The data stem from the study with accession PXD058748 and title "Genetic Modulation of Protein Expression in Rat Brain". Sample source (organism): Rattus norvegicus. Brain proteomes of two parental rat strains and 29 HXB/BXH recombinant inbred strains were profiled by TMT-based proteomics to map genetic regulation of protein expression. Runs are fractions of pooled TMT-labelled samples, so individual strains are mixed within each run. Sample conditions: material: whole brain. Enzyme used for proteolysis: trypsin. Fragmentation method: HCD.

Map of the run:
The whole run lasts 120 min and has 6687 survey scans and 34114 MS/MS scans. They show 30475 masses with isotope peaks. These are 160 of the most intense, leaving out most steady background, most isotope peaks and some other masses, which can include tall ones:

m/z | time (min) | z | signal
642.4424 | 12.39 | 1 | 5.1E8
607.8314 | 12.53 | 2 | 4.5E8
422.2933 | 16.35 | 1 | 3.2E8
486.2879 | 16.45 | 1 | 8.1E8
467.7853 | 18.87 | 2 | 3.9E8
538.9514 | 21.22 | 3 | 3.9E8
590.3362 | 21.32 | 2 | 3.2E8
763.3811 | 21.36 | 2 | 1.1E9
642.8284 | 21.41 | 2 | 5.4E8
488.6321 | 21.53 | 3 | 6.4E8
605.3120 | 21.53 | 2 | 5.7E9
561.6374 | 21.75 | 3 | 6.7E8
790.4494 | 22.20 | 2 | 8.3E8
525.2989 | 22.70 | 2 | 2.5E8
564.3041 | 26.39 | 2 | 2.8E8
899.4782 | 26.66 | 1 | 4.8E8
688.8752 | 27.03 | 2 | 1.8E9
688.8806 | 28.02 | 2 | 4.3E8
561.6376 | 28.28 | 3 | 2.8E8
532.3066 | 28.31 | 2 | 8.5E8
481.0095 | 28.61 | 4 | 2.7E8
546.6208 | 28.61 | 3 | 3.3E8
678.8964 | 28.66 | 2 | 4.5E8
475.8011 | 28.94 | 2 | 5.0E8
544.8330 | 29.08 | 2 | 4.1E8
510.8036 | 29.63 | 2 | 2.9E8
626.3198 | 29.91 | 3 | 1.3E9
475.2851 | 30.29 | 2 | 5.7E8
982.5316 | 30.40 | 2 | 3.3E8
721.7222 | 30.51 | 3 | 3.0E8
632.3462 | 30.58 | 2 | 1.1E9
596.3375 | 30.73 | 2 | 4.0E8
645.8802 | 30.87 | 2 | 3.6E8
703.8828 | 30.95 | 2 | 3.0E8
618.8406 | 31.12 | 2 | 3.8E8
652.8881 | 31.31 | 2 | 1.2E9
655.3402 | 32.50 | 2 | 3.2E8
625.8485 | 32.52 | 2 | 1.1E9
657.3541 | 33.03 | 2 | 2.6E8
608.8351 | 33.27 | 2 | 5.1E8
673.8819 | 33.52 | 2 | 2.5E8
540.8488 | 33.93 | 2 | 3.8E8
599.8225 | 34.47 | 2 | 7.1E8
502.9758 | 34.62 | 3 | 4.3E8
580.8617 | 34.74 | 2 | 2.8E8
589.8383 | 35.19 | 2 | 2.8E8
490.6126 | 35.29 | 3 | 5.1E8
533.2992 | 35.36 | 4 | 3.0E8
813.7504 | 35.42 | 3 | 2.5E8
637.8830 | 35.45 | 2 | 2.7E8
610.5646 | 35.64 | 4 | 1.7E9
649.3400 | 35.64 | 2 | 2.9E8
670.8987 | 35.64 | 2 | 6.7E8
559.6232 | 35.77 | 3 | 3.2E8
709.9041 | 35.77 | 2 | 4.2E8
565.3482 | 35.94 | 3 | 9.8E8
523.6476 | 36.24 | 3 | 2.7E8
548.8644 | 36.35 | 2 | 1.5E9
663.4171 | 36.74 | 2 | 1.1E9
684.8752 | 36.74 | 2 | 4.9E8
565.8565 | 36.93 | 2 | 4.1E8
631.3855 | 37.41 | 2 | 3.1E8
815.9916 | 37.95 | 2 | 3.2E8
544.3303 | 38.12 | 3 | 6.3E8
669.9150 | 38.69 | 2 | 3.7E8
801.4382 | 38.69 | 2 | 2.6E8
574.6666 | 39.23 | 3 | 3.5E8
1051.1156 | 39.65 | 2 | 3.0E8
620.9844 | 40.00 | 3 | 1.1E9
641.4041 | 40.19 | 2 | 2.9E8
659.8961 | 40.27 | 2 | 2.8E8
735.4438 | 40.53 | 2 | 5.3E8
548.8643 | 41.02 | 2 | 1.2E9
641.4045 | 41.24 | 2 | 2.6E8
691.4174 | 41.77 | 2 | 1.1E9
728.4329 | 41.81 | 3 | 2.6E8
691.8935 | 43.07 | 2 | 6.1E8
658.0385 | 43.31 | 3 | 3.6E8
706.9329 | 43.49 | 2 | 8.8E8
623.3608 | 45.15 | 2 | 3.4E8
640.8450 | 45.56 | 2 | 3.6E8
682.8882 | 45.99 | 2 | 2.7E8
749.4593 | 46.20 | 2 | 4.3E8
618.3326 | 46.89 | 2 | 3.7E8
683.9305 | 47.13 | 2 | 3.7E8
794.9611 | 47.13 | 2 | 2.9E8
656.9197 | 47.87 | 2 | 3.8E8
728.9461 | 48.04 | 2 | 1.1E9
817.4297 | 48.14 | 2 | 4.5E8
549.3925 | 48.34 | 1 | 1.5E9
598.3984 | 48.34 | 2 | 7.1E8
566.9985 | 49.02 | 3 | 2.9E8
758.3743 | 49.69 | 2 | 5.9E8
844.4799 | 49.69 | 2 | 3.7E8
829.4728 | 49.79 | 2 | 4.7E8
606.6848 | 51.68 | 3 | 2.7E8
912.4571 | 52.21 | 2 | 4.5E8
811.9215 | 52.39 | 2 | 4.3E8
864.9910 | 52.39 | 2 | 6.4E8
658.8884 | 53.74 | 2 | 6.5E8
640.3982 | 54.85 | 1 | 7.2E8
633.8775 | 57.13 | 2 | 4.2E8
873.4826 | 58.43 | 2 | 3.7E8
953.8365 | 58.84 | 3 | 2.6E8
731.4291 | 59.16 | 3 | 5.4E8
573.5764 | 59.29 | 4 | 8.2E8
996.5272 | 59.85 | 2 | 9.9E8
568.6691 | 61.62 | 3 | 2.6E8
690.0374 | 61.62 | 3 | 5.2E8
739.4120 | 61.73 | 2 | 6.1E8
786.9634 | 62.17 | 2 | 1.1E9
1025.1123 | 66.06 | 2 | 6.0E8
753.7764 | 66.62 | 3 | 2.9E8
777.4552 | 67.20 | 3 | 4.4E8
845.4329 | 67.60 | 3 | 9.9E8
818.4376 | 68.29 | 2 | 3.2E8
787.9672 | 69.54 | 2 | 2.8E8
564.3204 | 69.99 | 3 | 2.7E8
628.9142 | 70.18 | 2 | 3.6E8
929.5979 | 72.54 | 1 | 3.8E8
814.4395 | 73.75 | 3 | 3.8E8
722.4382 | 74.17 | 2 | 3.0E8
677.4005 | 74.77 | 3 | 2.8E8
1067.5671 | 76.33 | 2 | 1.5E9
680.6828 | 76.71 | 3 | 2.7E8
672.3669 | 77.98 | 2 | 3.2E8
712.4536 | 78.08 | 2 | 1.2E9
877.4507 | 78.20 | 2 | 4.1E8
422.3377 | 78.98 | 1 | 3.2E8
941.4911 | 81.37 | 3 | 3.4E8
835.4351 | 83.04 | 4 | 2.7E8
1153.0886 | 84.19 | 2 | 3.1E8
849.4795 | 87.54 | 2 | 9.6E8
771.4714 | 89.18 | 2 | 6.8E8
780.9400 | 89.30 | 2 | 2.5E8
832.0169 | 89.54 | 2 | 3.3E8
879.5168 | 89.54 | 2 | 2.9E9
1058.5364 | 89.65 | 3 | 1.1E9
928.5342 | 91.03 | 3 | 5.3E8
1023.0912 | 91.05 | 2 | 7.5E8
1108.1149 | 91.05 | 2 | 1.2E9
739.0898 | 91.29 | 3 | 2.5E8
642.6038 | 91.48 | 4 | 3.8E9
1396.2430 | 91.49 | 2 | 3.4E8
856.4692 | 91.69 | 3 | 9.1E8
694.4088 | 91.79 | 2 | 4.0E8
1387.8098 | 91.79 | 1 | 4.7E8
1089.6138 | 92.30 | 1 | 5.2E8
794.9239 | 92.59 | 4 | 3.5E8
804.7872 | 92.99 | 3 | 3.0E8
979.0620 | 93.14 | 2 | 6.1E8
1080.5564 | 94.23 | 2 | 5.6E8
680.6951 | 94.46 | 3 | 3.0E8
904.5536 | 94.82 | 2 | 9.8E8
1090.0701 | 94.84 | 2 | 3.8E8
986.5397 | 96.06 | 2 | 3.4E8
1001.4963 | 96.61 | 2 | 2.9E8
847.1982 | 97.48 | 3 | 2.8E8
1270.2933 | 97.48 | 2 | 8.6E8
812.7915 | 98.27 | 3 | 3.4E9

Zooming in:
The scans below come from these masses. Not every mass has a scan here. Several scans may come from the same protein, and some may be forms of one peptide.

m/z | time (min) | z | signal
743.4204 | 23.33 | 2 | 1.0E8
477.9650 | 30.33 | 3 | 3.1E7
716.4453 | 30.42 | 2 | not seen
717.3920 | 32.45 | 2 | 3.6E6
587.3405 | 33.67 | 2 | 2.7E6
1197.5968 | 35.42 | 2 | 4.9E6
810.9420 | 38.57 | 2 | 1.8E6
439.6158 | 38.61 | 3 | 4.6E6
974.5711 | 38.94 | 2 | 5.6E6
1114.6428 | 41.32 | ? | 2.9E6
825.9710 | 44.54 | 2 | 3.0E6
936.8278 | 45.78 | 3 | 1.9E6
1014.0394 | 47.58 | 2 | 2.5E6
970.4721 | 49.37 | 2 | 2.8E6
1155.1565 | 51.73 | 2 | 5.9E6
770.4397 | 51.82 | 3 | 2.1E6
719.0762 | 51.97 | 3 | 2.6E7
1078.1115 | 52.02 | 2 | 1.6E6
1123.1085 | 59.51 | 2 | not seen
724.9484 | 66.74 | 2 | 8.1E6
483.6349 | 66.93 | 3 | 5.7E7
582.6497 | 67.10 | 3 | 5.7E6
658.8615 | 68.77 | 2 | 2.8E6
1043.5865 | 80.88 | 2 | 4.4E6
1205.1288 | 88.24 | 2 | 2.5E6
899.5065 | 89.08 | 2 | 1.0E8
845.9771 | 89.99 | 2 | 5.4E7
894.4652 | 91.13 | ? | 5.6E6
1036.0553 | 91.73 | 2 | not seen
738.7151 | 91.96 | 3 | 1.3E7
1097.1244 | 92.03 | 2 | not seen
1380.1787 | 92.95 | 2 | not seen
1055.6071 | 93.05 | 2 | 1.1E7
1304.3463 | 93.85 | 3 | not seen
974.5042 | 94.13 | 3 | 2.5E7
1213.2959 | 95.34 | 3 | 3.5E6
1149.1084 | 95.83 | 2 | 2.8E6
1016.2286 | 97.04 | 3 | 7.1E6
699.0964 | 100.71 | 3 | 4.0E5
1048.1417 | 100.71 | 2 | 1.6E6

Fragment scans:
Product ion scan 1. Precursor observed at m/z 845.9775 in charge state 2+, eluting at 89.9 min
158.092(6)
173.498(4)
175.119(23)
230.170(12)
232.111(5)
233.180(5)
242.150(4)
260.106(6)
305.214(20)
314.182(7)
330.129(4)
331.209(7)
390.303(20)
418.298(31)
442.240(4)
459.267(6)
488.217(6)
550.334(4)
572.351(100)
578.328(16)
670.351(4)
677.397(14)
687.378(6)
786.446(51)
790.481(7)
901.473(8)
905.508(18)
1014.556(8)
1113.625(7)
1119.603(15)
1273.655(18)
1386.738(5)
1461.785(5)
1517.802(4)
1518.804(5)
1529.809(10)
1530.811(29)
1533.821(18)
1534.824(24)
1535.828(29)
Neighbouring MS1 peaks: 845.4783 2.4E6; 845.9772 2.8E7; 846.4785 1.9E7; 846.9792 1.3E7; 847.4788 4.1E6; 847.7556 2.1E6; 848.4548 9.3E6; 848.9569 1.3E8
Best hit: (tmtpro)-IC(cam)VLDVDLQGVR
Match probability: 99%
From: Guanylate kinase (Guk1, A6HEY0)
Marked peaks:
158.09  y1-NH3
175.12  y1
232.11  C(cam)V-CO internal
242.15  LQ internal
260.11  C(cam)V internal
305.21  whole tag
314.18  y3-NH3
330.13  DVD internal
331.21  y3
390.30  a1
418.30  b1
442.24  y4-NH3
459.27  y4
488.22  C(cam)VLD internal
550.33  a2
572.35  y5
578.33  b2
670.35  y6-NH3
677.40  b3
687.38  y6
786.45  y7
790.48  b4
901.47  y8
905.51  b5
1014.56  y9
1113.63  y10
1119.60  b7
1273.66  y11

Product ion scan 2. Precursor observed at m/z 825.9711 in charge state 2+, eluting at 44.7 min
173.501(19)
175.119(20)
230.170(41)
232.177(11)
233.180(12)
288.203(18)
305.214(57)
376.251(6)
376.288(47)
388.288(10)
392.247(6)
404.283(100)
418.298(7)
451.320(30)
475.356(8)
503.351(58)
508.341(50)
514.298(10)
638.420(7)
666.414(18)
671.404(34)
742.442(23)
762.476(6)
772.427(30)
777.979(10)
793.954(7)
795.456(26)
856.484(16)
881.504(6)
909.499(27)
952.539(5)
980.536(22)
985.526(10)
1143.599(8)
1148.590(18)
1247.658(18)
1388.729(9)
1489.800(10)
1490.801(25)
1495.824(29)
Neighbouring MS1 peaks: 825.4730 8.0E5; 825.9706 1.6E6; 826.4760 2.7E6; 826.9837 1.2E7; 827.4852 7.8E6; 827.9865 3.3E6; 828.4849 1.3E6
Best hit: (tmtpro)-VVYENAYGK(tmtpro)
Match probability: 99%
From: Thioredoxin reductase 1, cytoplasmic (Txnrd1, O89049)
Marked peaks:
305.21  whole tag
376.29  a1
404.28  b1
451.32  y1
475.36  a2
503.35  b2
508.34  y2
638.42  a3
666.41  b3
671.40  y3
742.44  y4
795.46  b4
856.48  y5
881.50  a5
909.50  b5
952.54  a6
980.54  b6
985.53  y6
1143.60  b7
1148.59  y7
1247.66  y8

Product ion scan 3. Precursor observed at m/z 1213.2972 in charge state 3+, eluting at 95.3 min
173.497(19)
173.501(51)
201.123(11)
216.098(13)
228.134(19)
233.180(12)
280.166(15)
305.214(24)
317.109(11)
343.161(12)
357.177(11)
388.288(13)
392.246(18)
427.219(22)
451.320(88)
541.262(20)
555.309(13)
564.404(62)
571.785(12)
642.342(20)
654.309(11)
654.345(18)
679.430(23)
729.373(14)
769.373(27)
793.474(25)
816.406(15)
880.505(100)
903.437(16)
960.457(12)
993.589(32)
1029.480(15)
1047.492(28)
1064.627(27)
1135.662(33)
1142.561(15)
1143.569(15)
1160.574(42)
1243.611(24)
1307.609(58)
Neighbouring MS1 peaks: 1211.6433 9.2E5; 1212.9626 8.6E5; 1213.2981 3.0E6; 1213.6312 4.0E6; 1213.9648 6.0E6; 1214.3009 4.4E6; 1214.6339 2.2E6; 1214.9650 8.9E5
Best hit: (tmtpro)-SYSSSSGSLM(ox)PSLENLDLSQVAAISNDLK(tmtpro)
Match probability: 99%
From: Neurofilament light polypeptide (Nefl, P19527)
Marked peaks:
201.12  SL internal
216.10  SQ internal
228.13  NL internal
305.21  whole tag
317.11  SND internal
343.16  NLD internal
357.18  LEN internal
392.25  b1
427.22  PSLE internal
451.32  y1
541.26  PSLEN internal
555.31  b2
564.40  y2
642.34  b3
654.35  PSLENL internal
679.43  y3
729.37  b4
793.47  y4
816.41  b5
880.51  y5
903.44  b6
960.46  b7
993.59  y6
1029.48  b8-H2O
1047.49  b8
1064.63  y7
1135.66  y8
1142.56  b9-H2O
1143.57  b9-H2O 13C
1160.57  b9
1243.61  b10-CH4SO
1307.61  b10

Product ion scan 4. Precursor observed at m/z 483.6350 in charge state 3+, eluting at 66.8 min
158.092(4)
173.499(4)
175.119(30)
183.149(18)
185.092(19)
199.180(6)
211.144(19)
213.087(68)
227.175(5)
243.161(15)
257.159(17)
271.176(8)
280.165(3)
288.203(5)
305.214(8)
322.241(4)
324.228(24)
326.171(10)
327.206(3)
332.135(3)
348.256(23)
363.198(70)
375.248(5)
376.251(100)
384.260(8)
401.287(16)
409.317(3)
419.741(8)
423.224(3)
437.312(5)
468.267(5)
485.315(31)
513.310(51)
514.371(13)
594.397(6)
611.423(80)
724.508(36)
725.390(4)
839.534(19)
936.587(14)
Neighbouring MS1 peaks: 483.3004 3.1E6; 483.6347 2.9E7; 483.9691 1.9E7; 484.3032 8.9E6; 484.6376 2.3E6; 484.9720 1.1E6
Best hit: (tmtpro)-AHPDLPILIR
Match probability: 99%
From: NADH dehydrogenase [ubiquinone] 1 alpha subcomplex subunit 2 (Ndufa2, D3ZS58)
Marked peaks:
158.09  y1-NH3
175.12  y1
183.15  LP-CO internal
185.09  PD-CO internal
199.18  IL-CO internal
211.14  LP internal
213.09  PD internal
227.18  IL internal
257.16  b2(2+)
271.18  y2-NH3
288.20  y2
305.21  whole tag
324.23  LPI internal
326.17  PDL internal
348.26  a1
363.20  b4(2+)
376.25  b1
384.26  y3-NH3
401.29  y3
419.74  b5(2+)
423.22  PDLP internal
437.31  LPIL internal
468.27  b6(2+)
485.32  a2
513.31  b2
514.37  y4
594.40  y5-NH3
611.42  y5
724.51  y6
725.39  b4
839.53  y7
936.59  y8

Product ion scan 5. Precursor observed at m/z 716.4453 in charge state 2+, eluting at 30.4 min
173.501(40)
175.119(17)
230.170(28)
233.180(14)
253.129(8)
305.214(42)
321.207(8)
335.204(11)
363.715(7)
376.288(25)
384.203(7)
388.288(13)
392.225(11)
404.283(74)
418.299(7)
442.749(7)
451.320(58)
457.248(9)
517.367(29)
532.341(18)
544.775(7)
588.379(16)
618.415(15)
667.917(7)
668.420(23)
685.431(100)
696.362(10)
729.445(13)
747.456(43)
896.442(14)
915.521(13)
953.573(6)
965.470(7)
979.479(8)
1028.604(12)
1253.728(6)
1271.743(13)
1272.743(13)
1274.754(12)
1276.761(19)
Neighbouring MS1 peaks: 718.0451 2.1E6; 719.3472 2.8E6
Best hit: (tmtpro)-VITEPHK(tmtpro)
Match probability: 99%
From: Metaxin-1 (Mtx1, A0A0G2JU49)
Marked peaks:
305.21  whole tag
376.29  a1
404.28  b1
451.32  y1
517.37  b2
588.38  y2
618.42  b3
685.43  y3
729.45  b4-H2O
747.46  b4
915.52  y5
1028.60  y6

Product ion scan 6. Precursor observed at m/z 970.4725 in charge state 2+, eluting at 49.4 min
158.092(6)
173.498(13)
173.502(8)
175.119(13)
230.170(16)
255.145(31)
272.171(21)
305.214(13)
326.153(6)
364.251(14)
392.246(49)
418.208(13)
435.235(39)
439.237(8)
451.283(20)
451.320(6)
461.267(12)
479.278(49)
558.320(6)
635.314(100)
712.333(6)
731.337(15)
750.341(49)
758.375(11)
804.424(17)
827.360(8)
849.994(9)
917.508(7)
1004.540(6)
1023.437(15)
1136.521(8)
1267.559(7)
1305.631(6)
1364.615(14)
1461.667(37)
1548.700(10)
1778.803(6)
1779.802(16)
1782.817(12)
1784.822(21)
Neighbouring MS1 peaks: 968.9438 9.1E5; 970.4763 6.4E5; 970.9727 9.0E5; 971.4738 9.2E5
Best hit: (tmtpro)-SSPPMLSADDAEYPR
Match probability: 99%
From: SRC kinase signaling inhibitor 1 (Srcin1, Q9QXY2)
Marked peaks:
158.09  y1-NH3
175.12  y1
255.15  y2-NH3
272.17  y2
305.21  whole tag
326.15  PPM internal
364.25  a1
392.25  b1
418.21  y3-NH3
435.24  y3
439.24  PPML internal
451.28  a2
461.27  b2-H2O
479.28  b2
558.32  b3-H2O
635.31  y5
731.34  y13(2+)
750.34  y6
804.42  b5
917.51  b6
1004.54  b7
1023.44  y9
1136.52  y10
1267.56  y11
1305.63  b10
1364.62  y12
1461.67  y13
1548.70  y14

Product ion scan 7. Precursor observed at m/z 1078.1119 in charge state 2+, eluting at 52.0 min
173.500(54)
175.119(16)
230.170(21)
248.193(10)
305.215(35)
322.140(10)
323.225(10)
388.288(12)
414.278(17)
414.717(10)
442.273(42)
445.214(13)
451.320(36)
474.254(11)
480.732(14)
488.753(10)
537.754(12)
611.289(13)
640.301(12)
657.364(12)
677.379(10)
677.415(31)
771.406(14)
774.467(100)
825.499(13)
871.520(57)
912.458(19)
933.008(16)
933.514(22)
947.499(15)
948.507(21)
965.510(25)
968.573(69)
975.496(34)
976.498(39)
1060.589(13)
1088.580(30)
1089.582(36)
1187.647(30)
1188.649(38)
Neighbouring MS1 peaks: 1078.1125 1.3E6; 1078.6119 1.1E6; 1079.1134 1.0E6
Best hit: (tmtpro)-HSQNGFIVPPPPEK(tmtpro)
Match probability: 99%
From: Sorting nexin-1 (Snx1, Q99N27)
Marked peaks:
305.22  whole tag
414.28  a1
442.27  b1
451.32  y1
657.36  b3
677.42  y3
771.41  b4
774.47  y4
871.52  y5
947.50  a6
968.57  y6
975.50  b6
976.50  b6 13C
1060.59  a7
1088.58  b7
1089.58  b7 13C
1187.65  b8
1188.65  b8 13C

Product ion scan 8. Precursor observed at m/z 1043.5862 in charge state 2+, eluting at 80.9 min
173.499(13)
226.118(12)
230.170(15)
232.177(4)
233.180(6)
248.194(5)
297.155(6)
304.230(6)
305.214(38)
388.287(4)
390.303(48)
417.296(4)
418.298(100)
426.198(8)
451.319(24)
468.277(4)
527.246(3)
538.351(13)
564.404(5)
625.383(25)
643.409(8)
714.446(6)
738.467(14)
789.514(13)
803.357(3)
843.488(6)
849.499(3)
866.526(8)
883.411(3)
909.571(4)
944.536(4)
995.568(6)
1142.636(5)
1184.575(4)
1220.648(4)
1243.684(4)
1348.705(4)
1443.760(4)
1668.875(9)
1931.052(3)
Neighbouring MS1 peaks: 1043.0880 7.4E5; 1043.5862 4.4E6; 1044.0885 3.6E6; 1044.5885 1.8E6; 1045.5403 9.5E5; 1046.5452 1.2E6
Best hit: (tmtpro)-YGENDSLTLPQLK(tmtpro)
Match probability: 90%
From: Metal cation symporter ZIP14 (Slc39a14, A0A8I6ABU1)
Marked peaks:
305.21  whole tag
451.32  y1
468.28  b1
564.40  y2
789.51  y4
883.41  b5
1184.58  b8

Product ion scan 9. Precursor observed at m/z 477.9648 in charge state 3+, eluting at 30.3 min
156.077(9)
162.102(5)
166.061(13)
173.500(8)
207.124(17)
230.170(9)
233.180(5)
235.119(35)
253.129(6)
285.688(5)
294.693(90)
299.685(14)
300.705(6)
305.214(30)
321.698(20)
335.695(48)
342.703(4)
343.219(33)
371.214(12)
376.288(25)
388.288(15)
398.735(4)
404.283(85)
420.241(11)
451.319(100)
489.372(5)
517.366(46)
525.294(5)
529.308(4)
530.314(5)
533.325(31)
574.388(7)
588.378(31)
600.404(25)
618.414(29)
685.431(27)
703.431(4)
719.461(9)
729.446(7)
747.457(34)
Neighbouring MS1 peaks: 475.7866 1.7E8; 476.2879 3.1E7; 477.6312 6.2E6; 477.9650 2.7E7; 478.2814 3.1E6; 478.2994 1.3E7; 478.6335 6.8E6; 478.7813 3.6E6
Same neutral mass as scan 5, at another charge and at about the same time. Recurring here: scan 5's b1, b2, b3, b4, y1, y2 and y3.
Best hit: (tmtpro)-VITEPHK(tmtpro)
Match probability: 99%
From: Metaxin-1 (Mtx1, A0A0G2JU49)
Marked peaks:
207.12  PH-CO internal
235.12  PH internal
294.69  y2(2+)
305.21  whole tag
343.22  y3(2+)
376.29  a1
398.74  y4-H2O(2+)
404.28  b1
451.32  y1
489.37  a2
517.37  b2
588.38  y2
600.40  b3-H2O
618.41  b3
685.43  y3
719.46  a4
729.45  b4-H2O
747.46  b4

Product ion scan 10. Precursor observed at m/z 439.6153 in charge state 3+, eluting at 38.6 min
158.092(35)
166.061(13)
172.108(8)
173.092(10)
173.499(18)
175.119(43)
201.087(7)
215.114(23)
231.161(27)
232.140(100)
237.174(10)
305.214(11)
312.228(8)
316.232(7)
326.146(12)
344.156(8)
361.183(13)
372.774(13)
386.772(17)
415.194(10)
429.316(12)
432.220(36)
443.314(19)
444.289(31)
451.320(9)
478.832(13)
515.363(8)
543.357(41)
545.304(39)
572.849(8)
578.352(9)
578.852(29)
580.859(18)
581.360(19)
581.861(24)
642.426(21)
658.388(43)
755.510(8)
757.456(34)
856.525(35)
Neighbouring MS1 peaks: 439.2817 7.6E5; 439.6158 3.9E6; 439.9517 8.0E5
Best hit: (tmtpro)-RVVLLAEGR
Match probability: 99%
From: S-adenosylhomocysteine hydrolase-like protein 1 (Ahcyl1, B5DFN2)
Marked peaks:
158.09  y1-NH3
173.09  AE-CO internal
175.12  y1
201.09  AE internal
215.11  y2-NH3
231.16  b1(2+)
232.14  y2
305.21  whole tag
312.23  VVL internal
344.16  y3-NH3
361.18  y3
386.77  b4(2+)
415.19  y4-NH3
432.22  y4
443.31  b5(2+)
478.83  b6(2+)
543.36  b7(2+)
545.30  y5
642.43  b3-NH3
658.39  y6
755.51  b4-NH3
757.46  y7
856.53  y8

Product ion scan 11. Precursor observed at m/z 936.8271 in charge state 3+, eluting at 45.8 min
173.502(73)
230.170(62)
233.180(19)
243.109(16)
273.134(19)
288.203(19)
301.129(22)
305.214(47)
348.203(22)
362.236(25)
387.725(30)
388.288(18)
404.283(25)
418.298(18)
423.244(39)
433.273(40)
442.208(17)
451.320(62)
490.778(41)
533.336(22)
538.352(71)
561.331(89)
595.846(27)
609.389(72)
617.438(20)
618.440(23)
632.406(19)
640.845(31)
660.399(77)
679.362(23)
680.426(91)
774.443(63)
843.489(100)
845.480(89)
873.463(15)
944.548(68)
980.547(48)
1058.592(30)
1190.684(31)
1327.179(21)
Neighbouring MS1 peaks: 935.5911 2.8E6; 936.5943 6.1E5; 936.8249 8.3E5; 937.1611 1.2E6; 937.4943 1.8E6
Best hit: (tmtpro)-GAQVNAVNQNGC(cam)TPLHYAASK(tmtpro)
Match probability: 99%
From: 26S proteasome non-ATPase regulatory subunit 10 (Psmd10, A0A8I5ZXW8)
Marked peaks:
243.11  NQ internal
273.13  HY-CO internal
301.13  HY internal
305.21  whole tag
348.20  PLH internal
362.24  b1
433.27  b2
451.32  y1
490.78  y6(2+)
533.34  a3
538.35  y2
561.33  b3
595.85  y8(2+)
609.39  y3
632.41  a4
660.40  b4
680.43  y4
774.44  b5
843.49  y5
845.48  b6
944.55  b7
980.55  y6
1058.59  b8
1190.68  y8

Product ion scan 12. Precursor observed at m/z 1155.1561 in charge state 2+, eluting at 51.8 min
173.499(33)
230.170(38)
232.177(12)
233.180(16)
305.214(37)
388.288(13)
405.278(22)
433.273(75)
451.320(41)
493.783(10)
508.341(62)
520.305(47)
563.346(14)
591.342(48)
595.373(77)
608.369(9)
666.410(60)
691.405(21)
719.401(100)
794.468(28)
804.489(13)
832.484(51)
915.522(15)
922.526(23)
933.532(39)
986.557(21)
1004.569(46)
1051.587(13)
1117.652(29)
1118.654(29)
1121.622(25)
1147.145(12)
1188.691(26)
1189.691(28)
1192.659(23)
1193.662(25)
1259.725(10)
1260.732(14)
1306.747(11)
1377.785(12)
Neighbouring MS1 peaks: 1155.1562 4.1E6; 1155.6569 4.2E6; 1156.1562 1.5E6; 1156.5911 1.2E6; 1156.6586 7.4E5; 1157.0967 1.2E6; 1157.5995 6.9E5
Best hit: (tmtpro)-QSAQLTALAAQQQASGK(tmtpro)
Match probability: 99%
From: Synapse-associated protein 1 (Syap1, A6K2N4)
Marked peaks:
305.21  whole tag
405.28  a1
433.27  b1
451.32  y1
508.34  y2
520.31  b2
563.35  a3
591.34  b3
595.37  y3
666.41  y4
691.41  a4
719.40  b4
794.47  y5
804.49  a5
832.48  b5
915.52  b6-H2O
922.53  y6
933.53  b6
986.56  b7-H2O
1004.57  b7
1117.65  b8
1118.65  b8 13C
1121.62  y8
1188.69  b9
1189.69  b9 13C
1192.66  y9
1193.66  y9 13C
1259.73  b10
1260.73  b10 13C

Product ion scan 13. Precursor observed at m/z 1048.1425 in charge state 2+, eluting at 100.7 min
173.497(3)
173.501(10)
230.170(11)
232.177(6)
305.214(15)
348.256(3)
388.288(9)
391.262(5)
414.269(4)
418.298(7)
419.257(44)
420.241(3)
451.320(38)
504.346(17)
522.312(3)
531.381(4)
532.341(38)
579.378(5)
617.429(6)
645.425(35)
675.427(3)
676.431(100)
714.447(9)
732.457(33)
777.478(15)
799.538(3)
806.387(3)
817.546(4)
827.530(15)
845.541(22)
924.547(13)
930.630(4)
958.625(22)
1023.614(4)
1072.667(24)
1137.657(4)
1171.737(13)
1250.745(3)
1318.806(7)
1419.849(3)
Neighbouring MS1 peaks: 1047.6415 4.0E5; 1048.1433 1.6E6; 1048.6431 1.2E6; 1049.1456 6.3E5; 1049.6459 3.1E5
Best hit: (tmtpro)-NIISLLNVFTPQK(tmtpro)
Match probability: 99%
From: Mitogen-activated protein kinase 9 (Mapk9, P49186) (or a close relative)
Marked peaks:
305.21  whole tag
391.26  a1
419.26  b1
451.32  y1
504.35  a2
532.34  b2
579.38  y2
617.43  a3
645.43  b3
676.43  y3
714.45  b4-H2O
732.46  b4
777.48  y4
817.55  a5
827.53  b5-H2O
845.54  b5
924.55  y5
930.63  a6
958.63  b6
1023.61  y6
1072.67  b7
1137.66  y7
1171.74  b8
1250.75  y8
1318.81  b9
1419.85  b10

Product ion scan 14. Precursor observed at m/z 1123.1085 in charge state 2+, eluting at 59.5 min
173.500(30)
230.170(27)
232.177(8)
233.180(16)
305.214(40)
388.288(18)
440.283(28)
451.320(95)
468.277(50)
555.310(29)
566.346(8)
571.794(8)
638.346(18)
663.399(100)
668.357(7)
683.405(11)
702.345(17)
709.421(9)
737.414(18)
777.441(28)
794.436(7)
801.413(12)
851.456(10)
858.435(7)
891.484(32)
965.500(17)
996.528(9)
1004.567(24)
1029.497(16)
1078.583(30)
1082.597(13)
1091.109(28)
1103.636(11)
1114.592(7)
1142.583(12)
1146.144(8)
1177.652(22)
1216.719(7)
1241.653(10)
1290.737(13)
Best hit: (tmtpro)-YSM(ox)VGGNLVINNPDK(tmtpro)
Match probability: 99%
From: Contactin-1 (Cntn1, Q63198)
Marked peaks:
305.21  whole tag
440.28  a1
451.32  y1
468.28  b1
555.31  b2
566.35  y2
638.35  b3-CH4SO
663.40  y3
702.35  b3
737.41  b4-CH4SO
777.44  y4
794.44  b5-CH4SO
801.41  b4
851.46  b6-CH4SO
858.44  b5
891.48  y5
965.50  b7-CH4SO
1004.57  y6
1029.50  b7
1078.58  b8-CH4SO
1091.11  precursor-CH4SO(2+)
1103.64  y7
1114.59  precursor-NH3(2+)
1142.58  b8
1177.65  b9-CH4SO
1216.72  y8
1241.65  b9
1290.74  b10-CH4SO

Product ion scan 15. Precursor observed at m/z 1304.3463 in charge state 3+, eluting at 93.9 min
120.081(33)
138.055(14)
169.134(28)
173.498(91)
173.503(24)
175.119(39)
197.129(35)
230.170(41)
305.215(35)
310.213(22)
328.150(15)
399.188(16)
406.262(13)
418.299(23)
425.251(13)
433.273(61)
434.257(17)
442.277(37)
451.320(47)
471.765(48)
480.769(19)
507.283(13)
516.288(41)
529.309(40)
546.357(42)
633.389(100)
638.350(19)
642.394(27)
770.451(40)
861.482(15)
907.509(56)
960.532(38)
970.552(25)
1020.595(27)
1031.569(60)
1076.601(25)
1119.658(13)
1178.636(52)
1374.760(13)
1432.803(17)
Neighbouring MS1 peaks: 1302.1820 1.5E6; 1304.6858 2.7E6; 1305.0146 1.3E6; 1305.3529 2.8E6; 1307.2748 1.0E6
Best hit: (tmtpro)-QLSPTEAFPVLVGDM(ox)DNSGSLNAQVIHQLSPGLR
Match probability: 90%
From: Mitochondrial import receptor subunit TOM40 homolog (Tomm40, Q75Q40)
Marked peaks:
120.08  immonium F
169.13  PV-CO internal
175.12  y1
197.13  PV internal
305.22  whole tag
310.21  PVL internal
328.15  PTE internal
399.19  PTEA internal
425.25  y4-NH3
433.27  b1
442.28  y4
529.31  y5
546.36  b2
633.39  b3
642.39  y6
770.45  y7
907.51  y8
960.53  b6
1020.60  y9
1031.57  b7
1119.66  y10
1178.64  b8
1374.76  b10
1432.80  y13

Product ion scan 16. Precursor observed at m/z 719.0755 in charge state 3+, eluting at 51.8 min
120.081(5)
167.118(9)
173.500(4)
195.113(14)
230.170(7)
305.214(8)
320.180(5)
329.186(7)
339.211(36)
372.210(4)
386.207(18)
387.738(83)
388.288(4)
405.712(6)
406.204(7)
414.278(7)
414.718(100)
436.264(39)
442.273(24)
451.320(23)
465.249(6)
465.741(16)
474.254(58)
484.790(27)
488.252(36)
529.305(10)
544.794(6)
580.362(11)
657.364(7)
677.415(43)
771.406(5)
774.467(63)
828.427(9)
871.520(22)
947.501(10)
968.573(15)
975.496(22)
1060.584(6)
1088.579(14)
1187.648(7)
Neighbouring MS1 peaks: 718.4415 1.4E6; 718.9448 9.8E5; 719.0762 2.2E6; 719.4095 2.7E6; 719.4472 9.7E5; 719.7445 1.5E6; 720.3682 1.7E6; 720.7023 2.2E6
The same neutral mass as scan 7, in a different charge state and at about the same time. Shared peaks include that scan's b6, b7, b8, y1, y3, y4, y5 and y6.
Best hit: (tmtpro)-HSQNGFIVPPPPEK(tmtpro)
Match probability: 99%
From: Sorting nexin-1 (Snx1, Q99N27)
Marked peaks:
120.08  immonium F
167.12  PP-CO internal
195.11  PP internal
305.21  whole tag
320.18  b3-H2O(2+)
329.19  b3(2+)
339.21  y3(2+)
386.21  b4(2+)
387.74  y4(2+)
405.71  b5-H2O(2+)
406.20  b5-NH3(2+)
414.28  a1
414.72  b5(2+)
436.26  y5(2+)
442.27  b1
451.32  y1
484.79  y6(2+)
488.25  b6(2+)
529.31  b2
544.79  b7(2+)
580.36  y2
657.36  b3
677.42  y3
771.41  b4
774.47  y4
828.43  b5
871.52  y5
947.50  a6
968.57  y6
975.50  b6
1060.58  a7
1088.58  b7
1187.65  b8

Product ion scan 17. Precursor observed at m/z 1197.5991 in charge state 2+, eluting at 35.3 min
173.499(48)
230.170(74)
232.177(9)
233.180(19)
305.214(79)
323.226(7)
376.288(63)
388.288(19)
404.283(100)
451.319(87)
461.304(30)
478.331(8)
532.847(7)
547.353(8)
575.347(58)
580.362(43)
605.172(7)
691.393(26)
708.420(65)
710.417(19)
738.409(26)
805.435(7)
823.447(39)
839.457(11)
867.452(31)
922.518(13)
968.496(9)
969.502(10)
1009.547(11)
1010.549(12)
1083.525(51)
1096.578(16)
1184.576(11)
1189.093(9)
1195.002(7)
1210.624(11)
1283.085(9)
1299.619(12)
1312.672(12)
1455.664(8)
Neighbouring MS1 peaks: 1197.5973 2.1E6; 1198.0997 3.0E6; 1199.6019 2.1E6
Best hit: (tmtpro)-VGNYETDTNSSVDQEK(tmtpro)
Match probability: 99%
From: EH domain binding protein 1 (Ehbp1, F1LVX2)
Marked peaks:
305.21  whole tag
376.29  a1
404.28  b1
451.32  y1
461.30  b2
547.35  a3
575.35  b3
580.36  y2
691.39  y3-NH3
708.42  y3
710.42  a4
738.41  b4
805.44  y4-H2O
823.45  y4
839.46  a5
867.45  b5
922.52  y5
968.50  b6
969.50  b6 13C
1009.55  y6
1010.55  y6 13C
1083.53  b7
1096.58  y7
1184.58  b8
1189.09  precursor-NH3(2+)
1210.62  y8
1455.66  b11-NH3

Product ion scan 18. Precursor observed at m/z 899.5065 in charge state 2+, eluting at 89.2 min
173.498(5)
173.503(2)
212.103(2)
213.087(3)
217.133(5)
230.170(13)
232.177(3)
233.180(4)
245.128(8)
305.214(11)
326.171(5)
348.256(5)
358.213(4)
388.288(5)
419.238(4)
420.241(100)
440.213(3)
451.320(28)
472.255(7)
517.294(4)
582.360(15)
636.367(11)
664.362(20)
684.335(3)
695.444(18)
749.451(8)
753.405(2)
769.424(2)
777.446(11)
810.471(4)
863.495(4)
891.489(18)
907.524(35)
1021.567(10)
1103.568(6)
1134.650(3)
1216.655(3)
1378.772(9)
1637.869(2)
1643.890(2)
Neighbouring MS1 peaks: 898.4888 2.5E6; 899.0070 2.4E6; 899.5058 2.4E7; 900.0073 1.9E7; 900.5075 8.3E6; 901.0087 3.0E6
Best hit: (tmtpro)-DPFLNPDLMK(tmtpro)
Match probability: 99%
From: G protein subunit gamma 13 (Gng13, G3V8Y0)
Marked peaks:
212.10  NP internal
213.09  PD internal
217.13  PF-CO internal
245.13  PF internal
305.21  whole tag
326.17  PDL internal
358.21  PFL internal
420.24  b1
440.21  LNPD internal
451.32  y1
472.26  PFLN internal
517.29  b2
582.36  y2
636.37  a3
664.36  b3
684.34  PFLNPD internal
695.44  y3
749.45  a4
777.45  b4
810.47  y4
863.50  a5
891.49  b5
907.52  y5
1021.57  y6
1103.57  b7
1134.65  y7
1216.66  b8
1378.77  y9

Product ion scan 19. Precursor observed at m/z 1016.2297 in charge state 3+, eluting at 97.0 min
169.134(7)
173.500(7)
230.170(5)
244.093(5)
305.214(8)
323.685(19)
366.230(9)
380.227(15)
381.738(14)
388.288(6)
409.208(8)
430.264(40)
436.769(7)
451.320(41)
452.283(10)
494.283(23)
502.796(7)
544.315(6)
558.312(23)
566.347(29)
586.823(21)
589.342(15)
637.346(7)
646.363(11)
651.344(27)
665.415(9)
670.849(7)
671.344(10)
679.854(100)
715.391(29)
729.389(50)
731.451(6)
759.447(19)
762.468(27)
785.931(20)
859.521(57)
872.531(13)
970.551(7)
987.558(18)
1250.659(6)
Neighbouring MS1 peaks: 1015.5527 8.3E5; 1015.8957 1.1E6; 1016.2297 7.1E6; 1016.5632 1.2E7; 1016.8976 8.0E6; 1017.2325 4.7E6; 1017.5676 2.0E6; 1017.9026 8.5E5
Best hit: (tmtpro)-FHGILDQGEGVLIIFDEPPVDK(tmtpro)
Match probability: 99%
From: 26S proteasome non-ATPase regulatory subunit 11 (Psmd11, F1LMZ8)
Marked peaks:
244.09  DQ internal
305.21  whole tag
323.69  b3(2+)
380.23  b4(2+)
381.74  y4(2+)
409.21  PPVD internal
430.26  y5(2+)
436.77  b5(2+)
451.32  y1
452.28  b1
494.28  b6(2+)
558.31  b7(2+)
566.35  y2
586.82  b8(2+)
589.34  b2
646.36  b3
651.34  b9(2+)
665.42  y3
670.85  b10-H2O(2+)
671.34  b10-NH3(2+)
679.85  b10(2+)
729.39  b11(2+)
731.45  a4
759.45  b4
762.47  y4
785.93  b12(2+)
859.52  y5
872.53  b5
970.55  y6-H2O
987.56  b6
1250.66  y8

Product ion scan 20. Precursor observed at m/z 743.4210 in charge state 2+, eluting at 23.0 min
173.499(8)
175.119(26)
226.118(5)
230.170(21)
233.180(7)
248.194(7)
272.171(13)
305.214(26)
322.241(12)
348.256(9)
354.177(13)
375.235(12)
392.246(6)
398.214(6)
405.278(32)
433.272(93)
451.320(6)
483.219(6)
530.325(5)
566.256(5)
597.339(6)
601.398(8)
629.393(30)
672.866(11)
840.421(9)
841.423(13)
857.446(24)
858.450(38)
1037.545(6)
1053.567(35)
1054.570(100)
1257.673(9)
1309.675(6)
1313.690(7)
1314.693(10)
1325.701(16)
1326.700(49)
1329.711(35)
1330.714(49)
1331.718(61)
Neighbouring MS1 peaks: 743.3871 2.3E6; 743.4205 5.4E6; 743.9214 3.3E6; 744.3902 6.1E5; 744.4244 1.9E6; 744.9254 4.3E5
Best hit: (tmtpro)-QPVPGAQETVR
Match probability: 99%
From: Palmitoyl thioesterase CPT1C (Cpt1c, F1LN46)
Marked peaks:
175.12  y1
226.12  PGA internal
305.21  whole tag
354.18  PGAQ internal
375.24  y3
405.28  a1
433.27  b1
483.22  PGAQE internal
530.33  b2
601.40  a3
629.39  b3
840.42  y8-NH3
857.45  y8
1053.57  y10

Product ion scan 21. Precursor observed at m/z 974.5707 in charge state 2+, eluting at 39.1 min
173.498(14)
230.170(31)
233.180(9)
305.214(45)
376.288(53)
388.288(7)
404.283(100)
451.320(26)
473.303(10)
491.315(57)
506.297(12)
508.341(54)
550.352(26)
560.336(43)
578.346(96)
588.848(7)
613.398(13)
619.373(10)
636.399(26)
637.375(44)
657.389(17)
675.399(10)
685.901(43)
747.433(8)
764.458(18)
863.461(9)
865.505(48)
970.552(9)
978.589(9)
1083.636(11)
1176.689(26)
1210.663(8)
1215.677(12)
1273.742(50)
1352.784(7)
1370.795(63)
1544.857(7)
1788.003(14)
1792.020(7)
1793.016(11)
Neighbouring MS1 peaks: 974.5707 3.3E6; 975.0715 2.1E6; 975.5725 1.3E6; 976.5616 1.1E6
Best hit: (tmtpro)-VSSPPPTITQQGK(tmtpro)
Match probability: 99%
From: Tensin 1 (Tns1, A0A8I6A656)
Marked peaks:
305.21  whole tag
376.29  a1
404.28  b1
451.32  y1
473.30  b2-H2O
491.32  b2
506.30  PPPTI internal
508.34  y2
550.35  a3
560.34  b3-H2O
578.35  b3
588.85  y8(2+)
619.37  y3-NH3
636.40  y3
637.38  y9(2+)
657.39  b4-H2O
675.40  b4
685.90  y10(2+)
747.43  y4-NH3
764.46  y4
865.51  y5
970.55  b7
978.59  y6
1083.64  b8
1176.69  y8
1273.74  y9
1352.78  y10-H2O
1370.80  y10
1544.86  y12

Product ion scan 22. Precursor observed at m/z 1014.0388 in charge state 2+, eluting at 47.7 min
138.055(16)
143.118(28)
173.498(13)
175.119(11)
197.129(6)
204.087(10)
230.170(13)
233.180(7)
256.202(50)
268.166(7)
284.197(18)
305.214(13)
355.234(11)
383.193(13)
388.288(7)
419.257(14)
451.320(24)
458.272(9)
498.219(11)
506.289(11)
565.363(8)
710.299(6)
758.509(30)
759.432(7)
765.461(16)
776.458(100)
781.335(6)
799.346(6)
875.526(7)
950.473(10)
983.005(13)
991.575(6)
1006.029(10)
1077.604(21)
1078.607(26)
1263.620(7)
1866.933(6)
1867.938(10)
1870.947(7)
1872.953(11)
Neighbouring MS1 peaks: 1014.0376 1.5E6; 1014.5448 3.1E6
Best hit: (tmtpro)-NSVTEDSPQPPLPSVR
Match probability: 90%
From: TP53-binding protein 1 (Tp53bp1, F1M842)
Marked peaks:
175.12  y1
305.21  whole tag
419.26  b1
458.27  y4
506.29  b2
765.46  y7
950.47  b6
1077.60  y10
1078.61  y10 13C

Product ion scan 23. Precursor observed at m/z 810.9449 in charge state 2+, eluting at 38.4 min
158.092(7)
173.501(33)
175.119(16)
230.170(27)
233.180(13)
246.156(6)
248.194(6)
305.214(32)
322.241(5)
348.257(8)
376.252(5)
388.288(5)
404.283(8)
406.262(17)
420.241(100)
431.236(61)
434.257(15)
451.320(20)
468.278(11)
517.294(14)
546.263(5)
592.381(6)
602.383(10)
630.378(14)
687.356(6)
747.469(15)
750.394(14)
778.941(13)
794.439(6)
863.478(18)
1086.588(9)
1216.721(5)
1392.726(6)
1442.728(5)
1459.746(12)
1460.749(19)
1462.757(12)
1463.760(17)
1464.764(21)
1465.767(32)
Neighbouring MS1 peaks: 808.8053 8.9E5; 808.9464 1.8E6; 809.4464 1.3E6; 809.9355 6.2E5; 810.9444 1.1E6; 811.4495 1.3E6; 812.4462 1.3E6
Best hit: (tmtpro)-TESQLIVDNAAR
Match probability: 99%
From: DNA helicase B (Helb, D4AAN8)
Marked peaks:
158.09  y1-NH3
175.12  y1
246.16  y2
305.21  whole tag
406.26  b1
431.24  y4
517.29  b2-H2O
546.26  y5
750.39  b4
863.48  b5
1086.59  y10

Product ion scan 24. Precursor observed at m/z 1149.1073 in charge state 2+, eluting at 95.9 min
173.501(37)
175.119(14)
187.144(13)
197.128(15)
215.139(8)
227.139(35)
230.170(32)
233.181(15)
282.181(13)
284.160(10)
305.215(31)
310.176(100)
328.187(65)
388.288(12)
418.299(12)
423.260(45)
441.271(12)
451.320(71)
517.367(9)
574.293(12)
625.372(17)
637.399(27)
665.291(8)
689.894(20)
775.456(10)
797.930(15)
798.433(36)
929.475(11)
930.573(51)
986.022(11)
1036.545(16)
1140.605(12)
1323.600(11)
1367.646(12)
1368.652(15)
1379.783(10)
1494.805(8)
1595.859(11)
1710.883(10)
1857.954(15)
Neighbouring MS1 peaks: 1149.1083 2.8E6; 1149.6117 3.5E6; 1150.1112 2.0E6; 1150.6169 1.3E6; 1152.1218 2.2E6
Best hit: (ac)-ALTLFDTDEYRPPVWK(tmtpro)
Match probability: 99%
From: Chimerin 1 (Chn1, A0A8I5ZUM2)
Marked peaks:
187.14  LT-CO internal
197.13  PV internal
215.14  LT internal
227.14  b2
305.22  whole tag
310.18  b3-H2O
328.19  b3
423.26  b4-H2O
441.27  b4
451.32  y1
637.40  y2
689.89  y8(2+)
797.93  y10(2+)
930.57  y5
1140.61  precursor-NH3(2+)
1367.65  b11
1368.65  b11 13C

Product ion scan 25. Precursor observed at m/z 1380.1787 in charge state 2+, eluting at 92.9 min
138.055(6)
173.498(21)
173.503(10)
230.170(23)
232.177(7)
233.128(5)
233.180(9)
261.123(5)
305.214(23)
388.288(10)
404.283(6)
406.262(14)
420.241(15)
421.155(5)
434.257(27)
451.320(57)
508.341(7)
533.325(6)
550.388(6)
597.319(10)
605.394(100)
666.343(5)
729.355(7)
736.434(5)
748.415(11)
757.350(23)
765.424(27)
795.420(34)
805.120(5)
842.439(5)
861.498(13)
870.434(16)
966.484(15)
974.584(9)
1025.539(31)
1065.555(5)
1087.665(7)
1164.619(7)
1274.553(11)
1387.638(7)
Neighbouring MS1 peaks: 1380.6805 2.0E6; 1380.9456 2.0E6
Best hit: (tmtpro)-EYC(cam)ISSDDLFSLPYC(cam)PGK(tmtpro)
Match probability: 99%
From: Thioredoxin reductase 1, cytoplasmic (Txnrd1, O89049)
Marked peaks:
233.13  PY-CO internal
261.12  PY internal
305.21  whole tag
406.26  a1
421.16  PYC(cam) internal
434.26  b1
451.32  y1
508.34  y2
597.32  b2
605.39  y3
729.36  a3
757.35  b3
765.42  y4
842.44  a4
870.43  b4
1025.54  y6
1274.55  b8
1387.64  b9

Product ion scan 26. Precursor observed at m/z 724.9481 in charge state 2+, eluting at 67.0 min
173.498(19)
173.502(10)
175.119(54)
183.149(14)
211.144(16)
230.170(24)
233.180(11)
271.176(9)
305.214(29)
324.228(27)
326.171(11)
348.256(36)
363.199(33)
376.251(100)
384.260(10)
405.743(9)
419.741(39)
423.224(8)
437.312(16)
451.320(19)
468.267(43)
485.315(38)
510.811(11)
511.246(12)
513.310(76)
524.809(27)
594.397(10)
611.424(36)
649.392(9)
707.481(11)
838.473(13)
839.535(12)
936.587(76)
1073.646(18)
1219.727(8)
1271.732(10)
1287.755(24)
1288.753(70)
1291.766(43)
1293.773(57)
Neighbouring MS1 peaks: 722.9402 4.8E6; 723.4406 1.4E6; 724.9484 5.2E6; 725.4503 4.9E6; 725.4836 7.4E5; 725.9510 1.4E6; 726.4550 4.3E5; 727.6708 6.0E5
Same neutral mass as scan 4, at another charge and at about the same time. The peaks in common include that scan's b1, b2, b5(2+), b6(2+), y1, y5, y7 and y8.
Best hit: (tmtpro)-AHPDLPILIR
Match probability: 99%
From: NADH dehydrogenase [ubiquinone] 1 alpha subcomplex subunit 2 (Ndufa2, D3ZS58)
Marked peaks:
175.12  y1
183.15  LP-CO internal
211.14  LP internal
271.18  y2-NH3
305.21  whole tag
324.23  LPI internal
326.17  PDL internal
348.26  a1
376.25  b1
384.26  y3-NH3
419.74  b5(2+)
423.22  PDLP internal
437.31  LPIL internal
468.27  b6(2+)
485.32  a2
513.31  b2
524.81  b7(2+)
594.40  y5-NH3
611.42  y5
649.39  PDLPIL internal
707.48  y6-NH3
838.47  b5
839.54  y7
936.59  y8
1073.65  y9

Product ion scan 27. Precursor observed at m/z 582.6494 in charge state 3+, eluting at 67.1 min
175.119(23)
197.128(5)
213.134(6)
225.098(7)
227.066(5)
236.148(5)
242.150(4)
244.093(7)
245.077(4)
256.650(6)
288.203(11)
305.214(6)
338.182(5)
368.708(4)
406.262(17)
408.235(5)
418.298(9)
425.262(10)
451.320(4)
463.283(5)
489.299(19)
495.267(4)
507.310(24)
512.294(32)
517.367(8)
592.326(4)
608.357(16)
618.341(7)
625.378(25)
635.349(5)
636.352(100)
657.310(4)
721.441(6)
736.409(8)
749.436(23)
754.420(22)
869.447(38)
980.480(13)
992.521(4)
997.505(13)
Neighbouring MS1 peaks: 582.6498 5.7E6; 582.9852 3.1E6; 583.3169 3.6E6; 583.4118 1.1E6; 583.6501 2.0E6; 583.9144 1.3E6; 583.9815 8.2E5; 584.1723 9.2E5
Best hit: (tmtpro)-TTELQDELSHLR
Match probability: 99%
From: Mitochondrial fission regulator 1-like (Mtfr1l, Q5XII9)
Marked peaks:
175.12  y1
213.13  y3(2+)
225.10  SH internal
227.07  DE-H2O internal
242.15  LQ internal
244.09  QD internal
245.08  DE internal
256.65  y4(2+)
288.20  y2
305.21  whole tag
338.18  LSH internal
368.71  y6-H2O(2+)
406.26  b1
408.24  y3-NH3
425.26  y3
489.30  b2-H2O
495.27  y4-NH3
507.31  b2
512.29  y4
608.36  a3
618.34  b3-H2O
625.38  y5
636.35  b3
721.44  a4
736.41  y6-H2O
749.44  b4
754.42  y6
869.45  y7
980.48  y8-NH3
992.52  b6
997.51  y8

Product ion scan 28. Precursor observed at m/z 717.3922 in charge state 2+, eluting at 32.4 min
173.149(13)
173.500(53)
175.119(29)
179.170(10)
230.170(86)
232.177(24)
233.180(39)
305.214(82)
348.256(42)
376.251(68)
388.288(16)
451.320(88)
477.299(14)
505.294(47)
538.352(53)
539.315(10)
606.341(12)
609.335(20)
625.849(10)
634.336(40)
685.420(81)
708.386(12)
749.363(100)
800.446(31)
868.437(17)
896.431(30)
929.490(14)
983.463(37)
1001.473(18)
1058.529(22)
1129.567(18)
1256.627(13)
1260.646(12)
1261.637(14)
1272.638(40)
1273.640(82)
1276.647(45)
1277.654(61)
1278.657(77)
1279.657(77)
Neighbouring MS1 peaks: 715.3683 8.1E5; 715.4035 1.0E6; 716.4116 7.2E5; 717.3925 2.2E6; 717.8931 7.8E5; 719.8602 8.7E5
Best hit: (tmtpro)-AEEDFSK(tmtpro)
Match probability: 99%
From: Bridging integrator 2 (Bin2, Q68FR2)
Marked peaks:
305.21  whole tag
348.26  a1
376.25  b1
451.32  y1
477.30  a2
505.29  b2
538.35  y2
606.34  a3
634.34  b3
685.42  y3
708.39  precursor-H2O(2+)
749.36  b4
800.45  y4
868.44  a5
896.43  b5
929.49  y5
983.46  b6
1058.53  y6

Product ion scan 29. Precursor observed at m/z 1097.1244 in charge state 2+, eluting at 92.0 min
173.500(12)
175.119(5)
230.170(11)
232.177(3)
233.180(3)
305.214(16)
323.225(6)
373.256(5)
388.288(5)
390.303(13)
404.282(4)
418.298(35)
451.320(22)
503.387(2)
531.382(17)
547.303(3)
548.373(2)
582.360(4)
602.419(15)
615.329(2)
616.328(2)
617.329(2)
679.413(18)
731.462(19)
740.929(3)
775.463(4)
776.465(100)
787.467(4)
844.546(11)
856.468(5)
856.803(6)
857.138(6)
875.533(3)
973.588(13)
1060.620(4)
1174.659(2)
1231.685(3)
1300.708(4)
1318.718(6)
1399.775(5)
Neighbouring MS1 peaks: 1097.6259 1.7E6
Best hit: (tmtpro)-IIAELESGGGSVPPMK(tmtpro)
Match probability: 99%
From: SRC kinase signaling inhibitor 1 (Srcin1, Q9QXY2)
Marked peaks:
305.21  whole tag
390.30  a1
418.30  b1
451.32  y1
503.39  a2
531.38  b2
582.36  y2
602.42  b3
679.41  y3
731.46  b4
776.47  y4
844.55  b5
875.53  y5
973.59  b6
1060.62  b7
1174.66  b9
1231.69  b10
1300.71  b11-H2O
1318.72  b11
1399.78  b12-H2O

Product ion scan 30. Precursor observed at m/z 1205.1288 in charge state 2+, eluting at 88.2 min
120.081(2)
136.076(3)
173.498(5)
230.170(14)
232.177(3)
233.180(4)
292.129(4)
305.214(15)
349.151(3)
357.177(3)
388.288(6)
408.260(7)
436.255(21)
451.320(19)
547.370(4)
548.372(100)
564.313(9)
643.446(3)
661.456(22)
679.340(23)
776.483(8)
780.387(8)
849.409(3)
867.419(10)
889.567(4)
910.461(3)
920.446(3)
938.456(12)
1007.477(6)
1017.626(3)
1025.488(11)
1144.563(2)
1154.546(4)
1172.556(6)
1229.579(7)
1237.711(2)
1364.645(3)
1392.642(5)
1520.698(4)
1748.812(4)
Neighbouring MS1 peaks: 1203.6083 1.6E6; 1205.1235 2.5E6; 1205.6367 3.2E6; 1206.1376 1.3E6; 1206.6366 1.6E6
Best hit: (tmtpro)-MQDTSASFGYQLDLPK(tmtpro)
Match probability: 99%
From: Mitochondrial import receptor subunit TOM40 homolog (Tomm40, Q75Q40)
Marked peaks:
120.08  immonium F
136.08  immonium Y
292.13  YQ internal
305.21  whole tag
349.15  GYQ internal
357.18  QLD internal
408.26  a1
436.26  b1
451.32  y1
548.37  y2
564.31  b2
643.45  y3-H2O
661.46  y3
679.34  b3
776.48  y4
780.39  b4
849.41  b5-H2O
867.42  b5
889.57  y5
910.46  a6
920.45  b6-H2O
938.46  b6
1007.48  b7-H2O
1017.63  y6
1025.49  b7
1144.56  a8
1154.55  b8-H2O
1172.56  b8
1229.58  b9
1237.71  y8
1364.65  a10
1392.64  b10
1520.70  b11
1748.81  b13

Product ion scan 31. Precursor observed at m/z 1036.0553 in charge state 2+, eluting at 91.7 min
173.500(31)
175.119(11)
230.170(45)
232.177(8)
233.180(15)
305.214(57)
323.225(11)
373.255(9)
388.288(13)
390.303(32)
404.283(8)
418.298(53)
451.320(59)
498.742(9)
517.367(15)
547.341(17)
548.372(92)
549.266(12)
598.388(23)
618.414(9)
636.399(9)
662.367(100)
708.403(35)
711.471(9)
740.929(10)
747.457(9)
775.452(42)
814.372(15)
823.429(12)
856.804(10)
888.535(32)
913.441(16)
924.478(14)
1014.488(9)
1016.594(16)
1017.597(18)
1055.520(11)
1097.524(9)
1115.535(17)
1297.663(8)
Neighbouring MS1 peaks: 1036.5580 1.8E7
Best hit: (tmtpro)-LEDIIQMTDC(cam)PK(tmtpro)
Match probability: 99%
From: Ras-specific guanine nucleotide-releasing factor 2 (Rasgrf2, Q99JE4)
Marked peaks:
305.21  whole tag
390.30  a1
418.30  b1
451.32  y1
547.34  b2
548.37  y2
662.37  b3
708.40  y3
747.46  a4
775.45  b4
823.43  y4
888.54  b5
924.48  y5
1016.59  b6
1017.60  b6 13C
1055.52  y6
Further peaks fit a co-eluting peptide: (tmtpro)-GYC(cam)EVTTPTLVQTQVEGGATLFK(tmtpro), 3+, precursor 1036.56. Ions: y2 598.39, y3 711.47, b4 814.37, b5 913.44, b6 1014.49, b7 1115.54

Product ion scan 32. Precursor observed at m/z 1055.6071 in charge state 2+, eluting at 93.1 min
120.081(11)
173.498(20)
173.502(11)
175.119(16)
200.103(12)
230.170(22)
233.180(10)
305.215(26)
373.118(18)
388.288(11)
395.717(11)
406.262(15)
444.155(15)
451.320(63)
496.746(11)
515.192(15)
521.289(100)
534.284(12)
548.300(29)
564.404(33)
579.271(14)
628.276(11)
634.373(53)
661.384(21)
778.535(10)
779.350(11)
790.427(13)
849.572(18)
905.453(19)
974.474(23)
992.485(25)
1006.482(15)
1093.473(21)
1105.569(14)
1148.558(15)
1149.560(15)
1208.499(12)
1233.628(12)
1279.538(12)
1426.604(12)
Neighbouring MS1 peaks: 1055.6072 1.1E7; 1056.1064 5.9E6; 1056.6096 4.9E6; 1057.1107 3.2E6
Best hit: (tmtpro)-TDLPC(cam)DAAIATILK(tmtpro)
Match probability: 99%
From: NAC alpha domain containing (Nacad, A0ABK0L8A8)
Marked peaks:
305.22  whole tag
373.12  PC(cam)D internal
406.26  b1
444.16  PC(cam)DA internal
451.32  y1
515.19  PC(cam)DAA internal
521.29  b2
564.40  y2
628.28  PC(cam)DAAI internal
634.37  b3
778.54  y4
849.57  y5
1006.48  b6
1148.56  b8
1149.56  b8 13C

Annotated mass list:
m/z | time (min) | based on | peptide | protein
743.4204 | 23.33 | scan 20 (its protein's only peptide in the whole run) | (tmtpro)-QPVPGAQETVR | Cpt1c (rests on one peptide)
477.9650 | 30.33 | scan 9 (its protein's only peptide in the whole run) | (tmtpro)-VITEPHK(tmtpro) | Mtx1 (rests on one peptide)
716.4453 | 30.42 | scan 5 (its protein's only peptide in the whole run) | (tmtpro)-VITEPHK(tmtpro) | Mtx1 (rests on one peptide)
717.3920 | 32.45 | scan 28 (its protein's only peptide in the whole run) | (tmtpro)-AEEDFSK(tmtpro) | Bin2 (rests on one peptide)
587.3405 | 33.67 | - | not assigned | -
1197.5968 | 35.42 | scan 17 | (tmtpro)-VGNYETDTNSSVDQEK(tmtpro) | Ehbp1
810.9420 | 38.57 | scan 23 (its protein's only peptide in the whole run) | (tmtpro)-TESQLIVDNAAR | Helb (rests on one peptide)
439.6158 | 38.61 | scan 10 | (tmtpro)-RVVLLAEGR | Ahcyl1
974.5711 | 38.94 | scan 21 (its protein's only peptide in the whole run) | (tmtpro)-VSSPPPTITQQGK(tmtpro) | Tns1 (rests on one peptide)
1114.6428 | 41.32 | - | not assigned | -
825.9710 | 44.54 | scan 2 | (tmtpro)-VVYENAYGK(tmtpro) | Txnrd1
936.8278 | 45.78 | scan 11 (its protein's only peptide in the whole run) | (tmtpro)-GAQVNAVNQNGC(cam)TPLHYAASK(tmtpro) | Psmd10 (rests on one peptide)
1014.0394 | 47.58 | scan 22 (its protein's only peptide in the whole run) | (tmtpro)-NSVTEDSPQPPLPSVR | Tp53bp1 (rests on one peptide)
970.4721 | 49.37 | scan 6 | (tmtpro)-SSPPMLSADDAEYPR | Srcin1
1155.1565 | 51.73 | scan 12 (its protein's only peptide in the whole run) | (tmtpro)-QSAQLTALAAQQQASGK(tmtpro) | Syap1 (rests on one peptide)
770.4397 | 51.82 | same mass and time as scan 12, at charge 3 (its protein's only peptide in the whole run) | (tmtpro)-QSAQLTALAAQQQASGK(tmtpro) | Syap1 (rests on one peptide)
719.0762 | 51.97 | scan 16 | (tmtpro)-HSQNGFIVPPPPEK(tmtpro) | Snx1
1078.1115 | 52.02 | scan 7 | (tmtpro)-HSQNGFIVPPPPEK(tmtpro) | Snx1
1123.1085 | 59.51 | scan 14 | (tmtpro)-YSM(ox)VGGNLVINNPDK(tmtpro) | Cntn1
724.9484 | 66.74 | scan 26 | (tmtpro)-AHPDLPILIR | Ndufa2
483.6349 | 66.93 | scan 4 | (tmtpro)-AHPDLPILIR | Ndufa2
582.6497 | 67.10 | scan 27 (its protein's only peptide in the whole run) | (tmtpro)-TTELQDELSHLR | Mtfr1l (rests on one peptide)
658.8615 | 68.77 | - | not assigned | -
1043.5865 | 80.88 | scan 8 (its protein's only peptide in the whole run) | (tmtpro)-YGENDSLTLPQLK(tmtpro) | Slc39a14 (rests on one peptide)
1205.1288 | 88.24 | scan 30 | (tmtpro)-MQDTSASFGYQLDLPK(tmtpro) | Tomm40
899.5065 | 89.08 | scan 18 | (tmtpro)-DPFLNPDLMK(tmtpro) | Gng13
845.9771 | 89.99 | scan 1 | (tmtpro)-IC(cam)VLDVDLQGVR | Guk1
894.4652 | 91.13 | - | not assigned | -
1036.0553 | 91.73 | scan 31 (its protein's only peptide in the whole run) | (tmtpro)-LEDIIQMTDC(cam)PK(tmtpro) | Rasgrf2 (rests on one peptide)
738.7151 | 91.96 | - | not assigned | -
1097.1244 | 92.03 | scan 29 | (tmtpro)-IIAELESGGGSVPPMK(tmtpro) | Srcin1
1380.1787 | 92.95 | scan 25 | (tmtpro)-EYC(cam)ISSDDLFSLPYC(cam)PGK(tmtpro) | Txnrd1
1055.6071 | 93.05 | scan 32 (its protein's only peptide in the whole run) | (tmtpro)-TDLPC(cam)DAAIATILK(tmtpro) | Nacad (rests on one peptide)
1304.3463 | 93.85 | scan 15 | (tmtpro)-QLSPTEAFPVLVGDM(ox)DNSGSLNAQVIHQLSPGLR | Tomm40
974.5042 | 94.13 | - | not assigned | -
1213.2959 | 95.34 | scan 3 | (tmtpro)-SYSSSSGSLM(ox)PSLENLDLSQVAAISNDLK(tmtpro) | Nefl
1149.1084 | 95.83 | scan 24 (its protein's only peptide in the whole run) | (ac)-ALTLFDTDEYRPPVWK(tmtpro) | Chn1 (rests on one peptide)
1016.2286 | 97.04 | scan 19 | (tmtpro)-FHGILDQGEGVLIIFDEPPVDK(tmtpro) | Psmd11
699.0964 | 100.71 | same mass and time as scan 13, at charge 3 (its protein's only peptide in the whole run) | (tmtpro)-NIISLLNVFTPQK(tmtpro) | Mapk9 (or a close relative) (rests on one peptide)
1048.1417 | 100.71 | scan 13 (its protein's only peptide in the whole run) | (tmtpro)-NIISLLNVFTPQK(tmtpro) | Mapk9 (or a close relative) (rests on one peptide)

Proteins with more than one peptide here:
- Scans 2 and 25: 2 peptides of Thioredoxin reductase 1, cytoplasmic (Txnrd1, O89049). These scans cover residues 125-133 and 175-192 of its 499 residues.
- Scans 6 and 29: 2 peptides of SRC kinase signaling inhibitor 1 (Srcin1, Q9QXY2). These scans cover residues 46-60 and 1119-1134 of its 1197 residues.
- Scans 15 and 30: 2 peptides of Mitochondrial import receptor subunit TOM40 homolog (Tomm40, Q75Q40). These scans cover residues 140-173 and 294-309 of its 361 residues.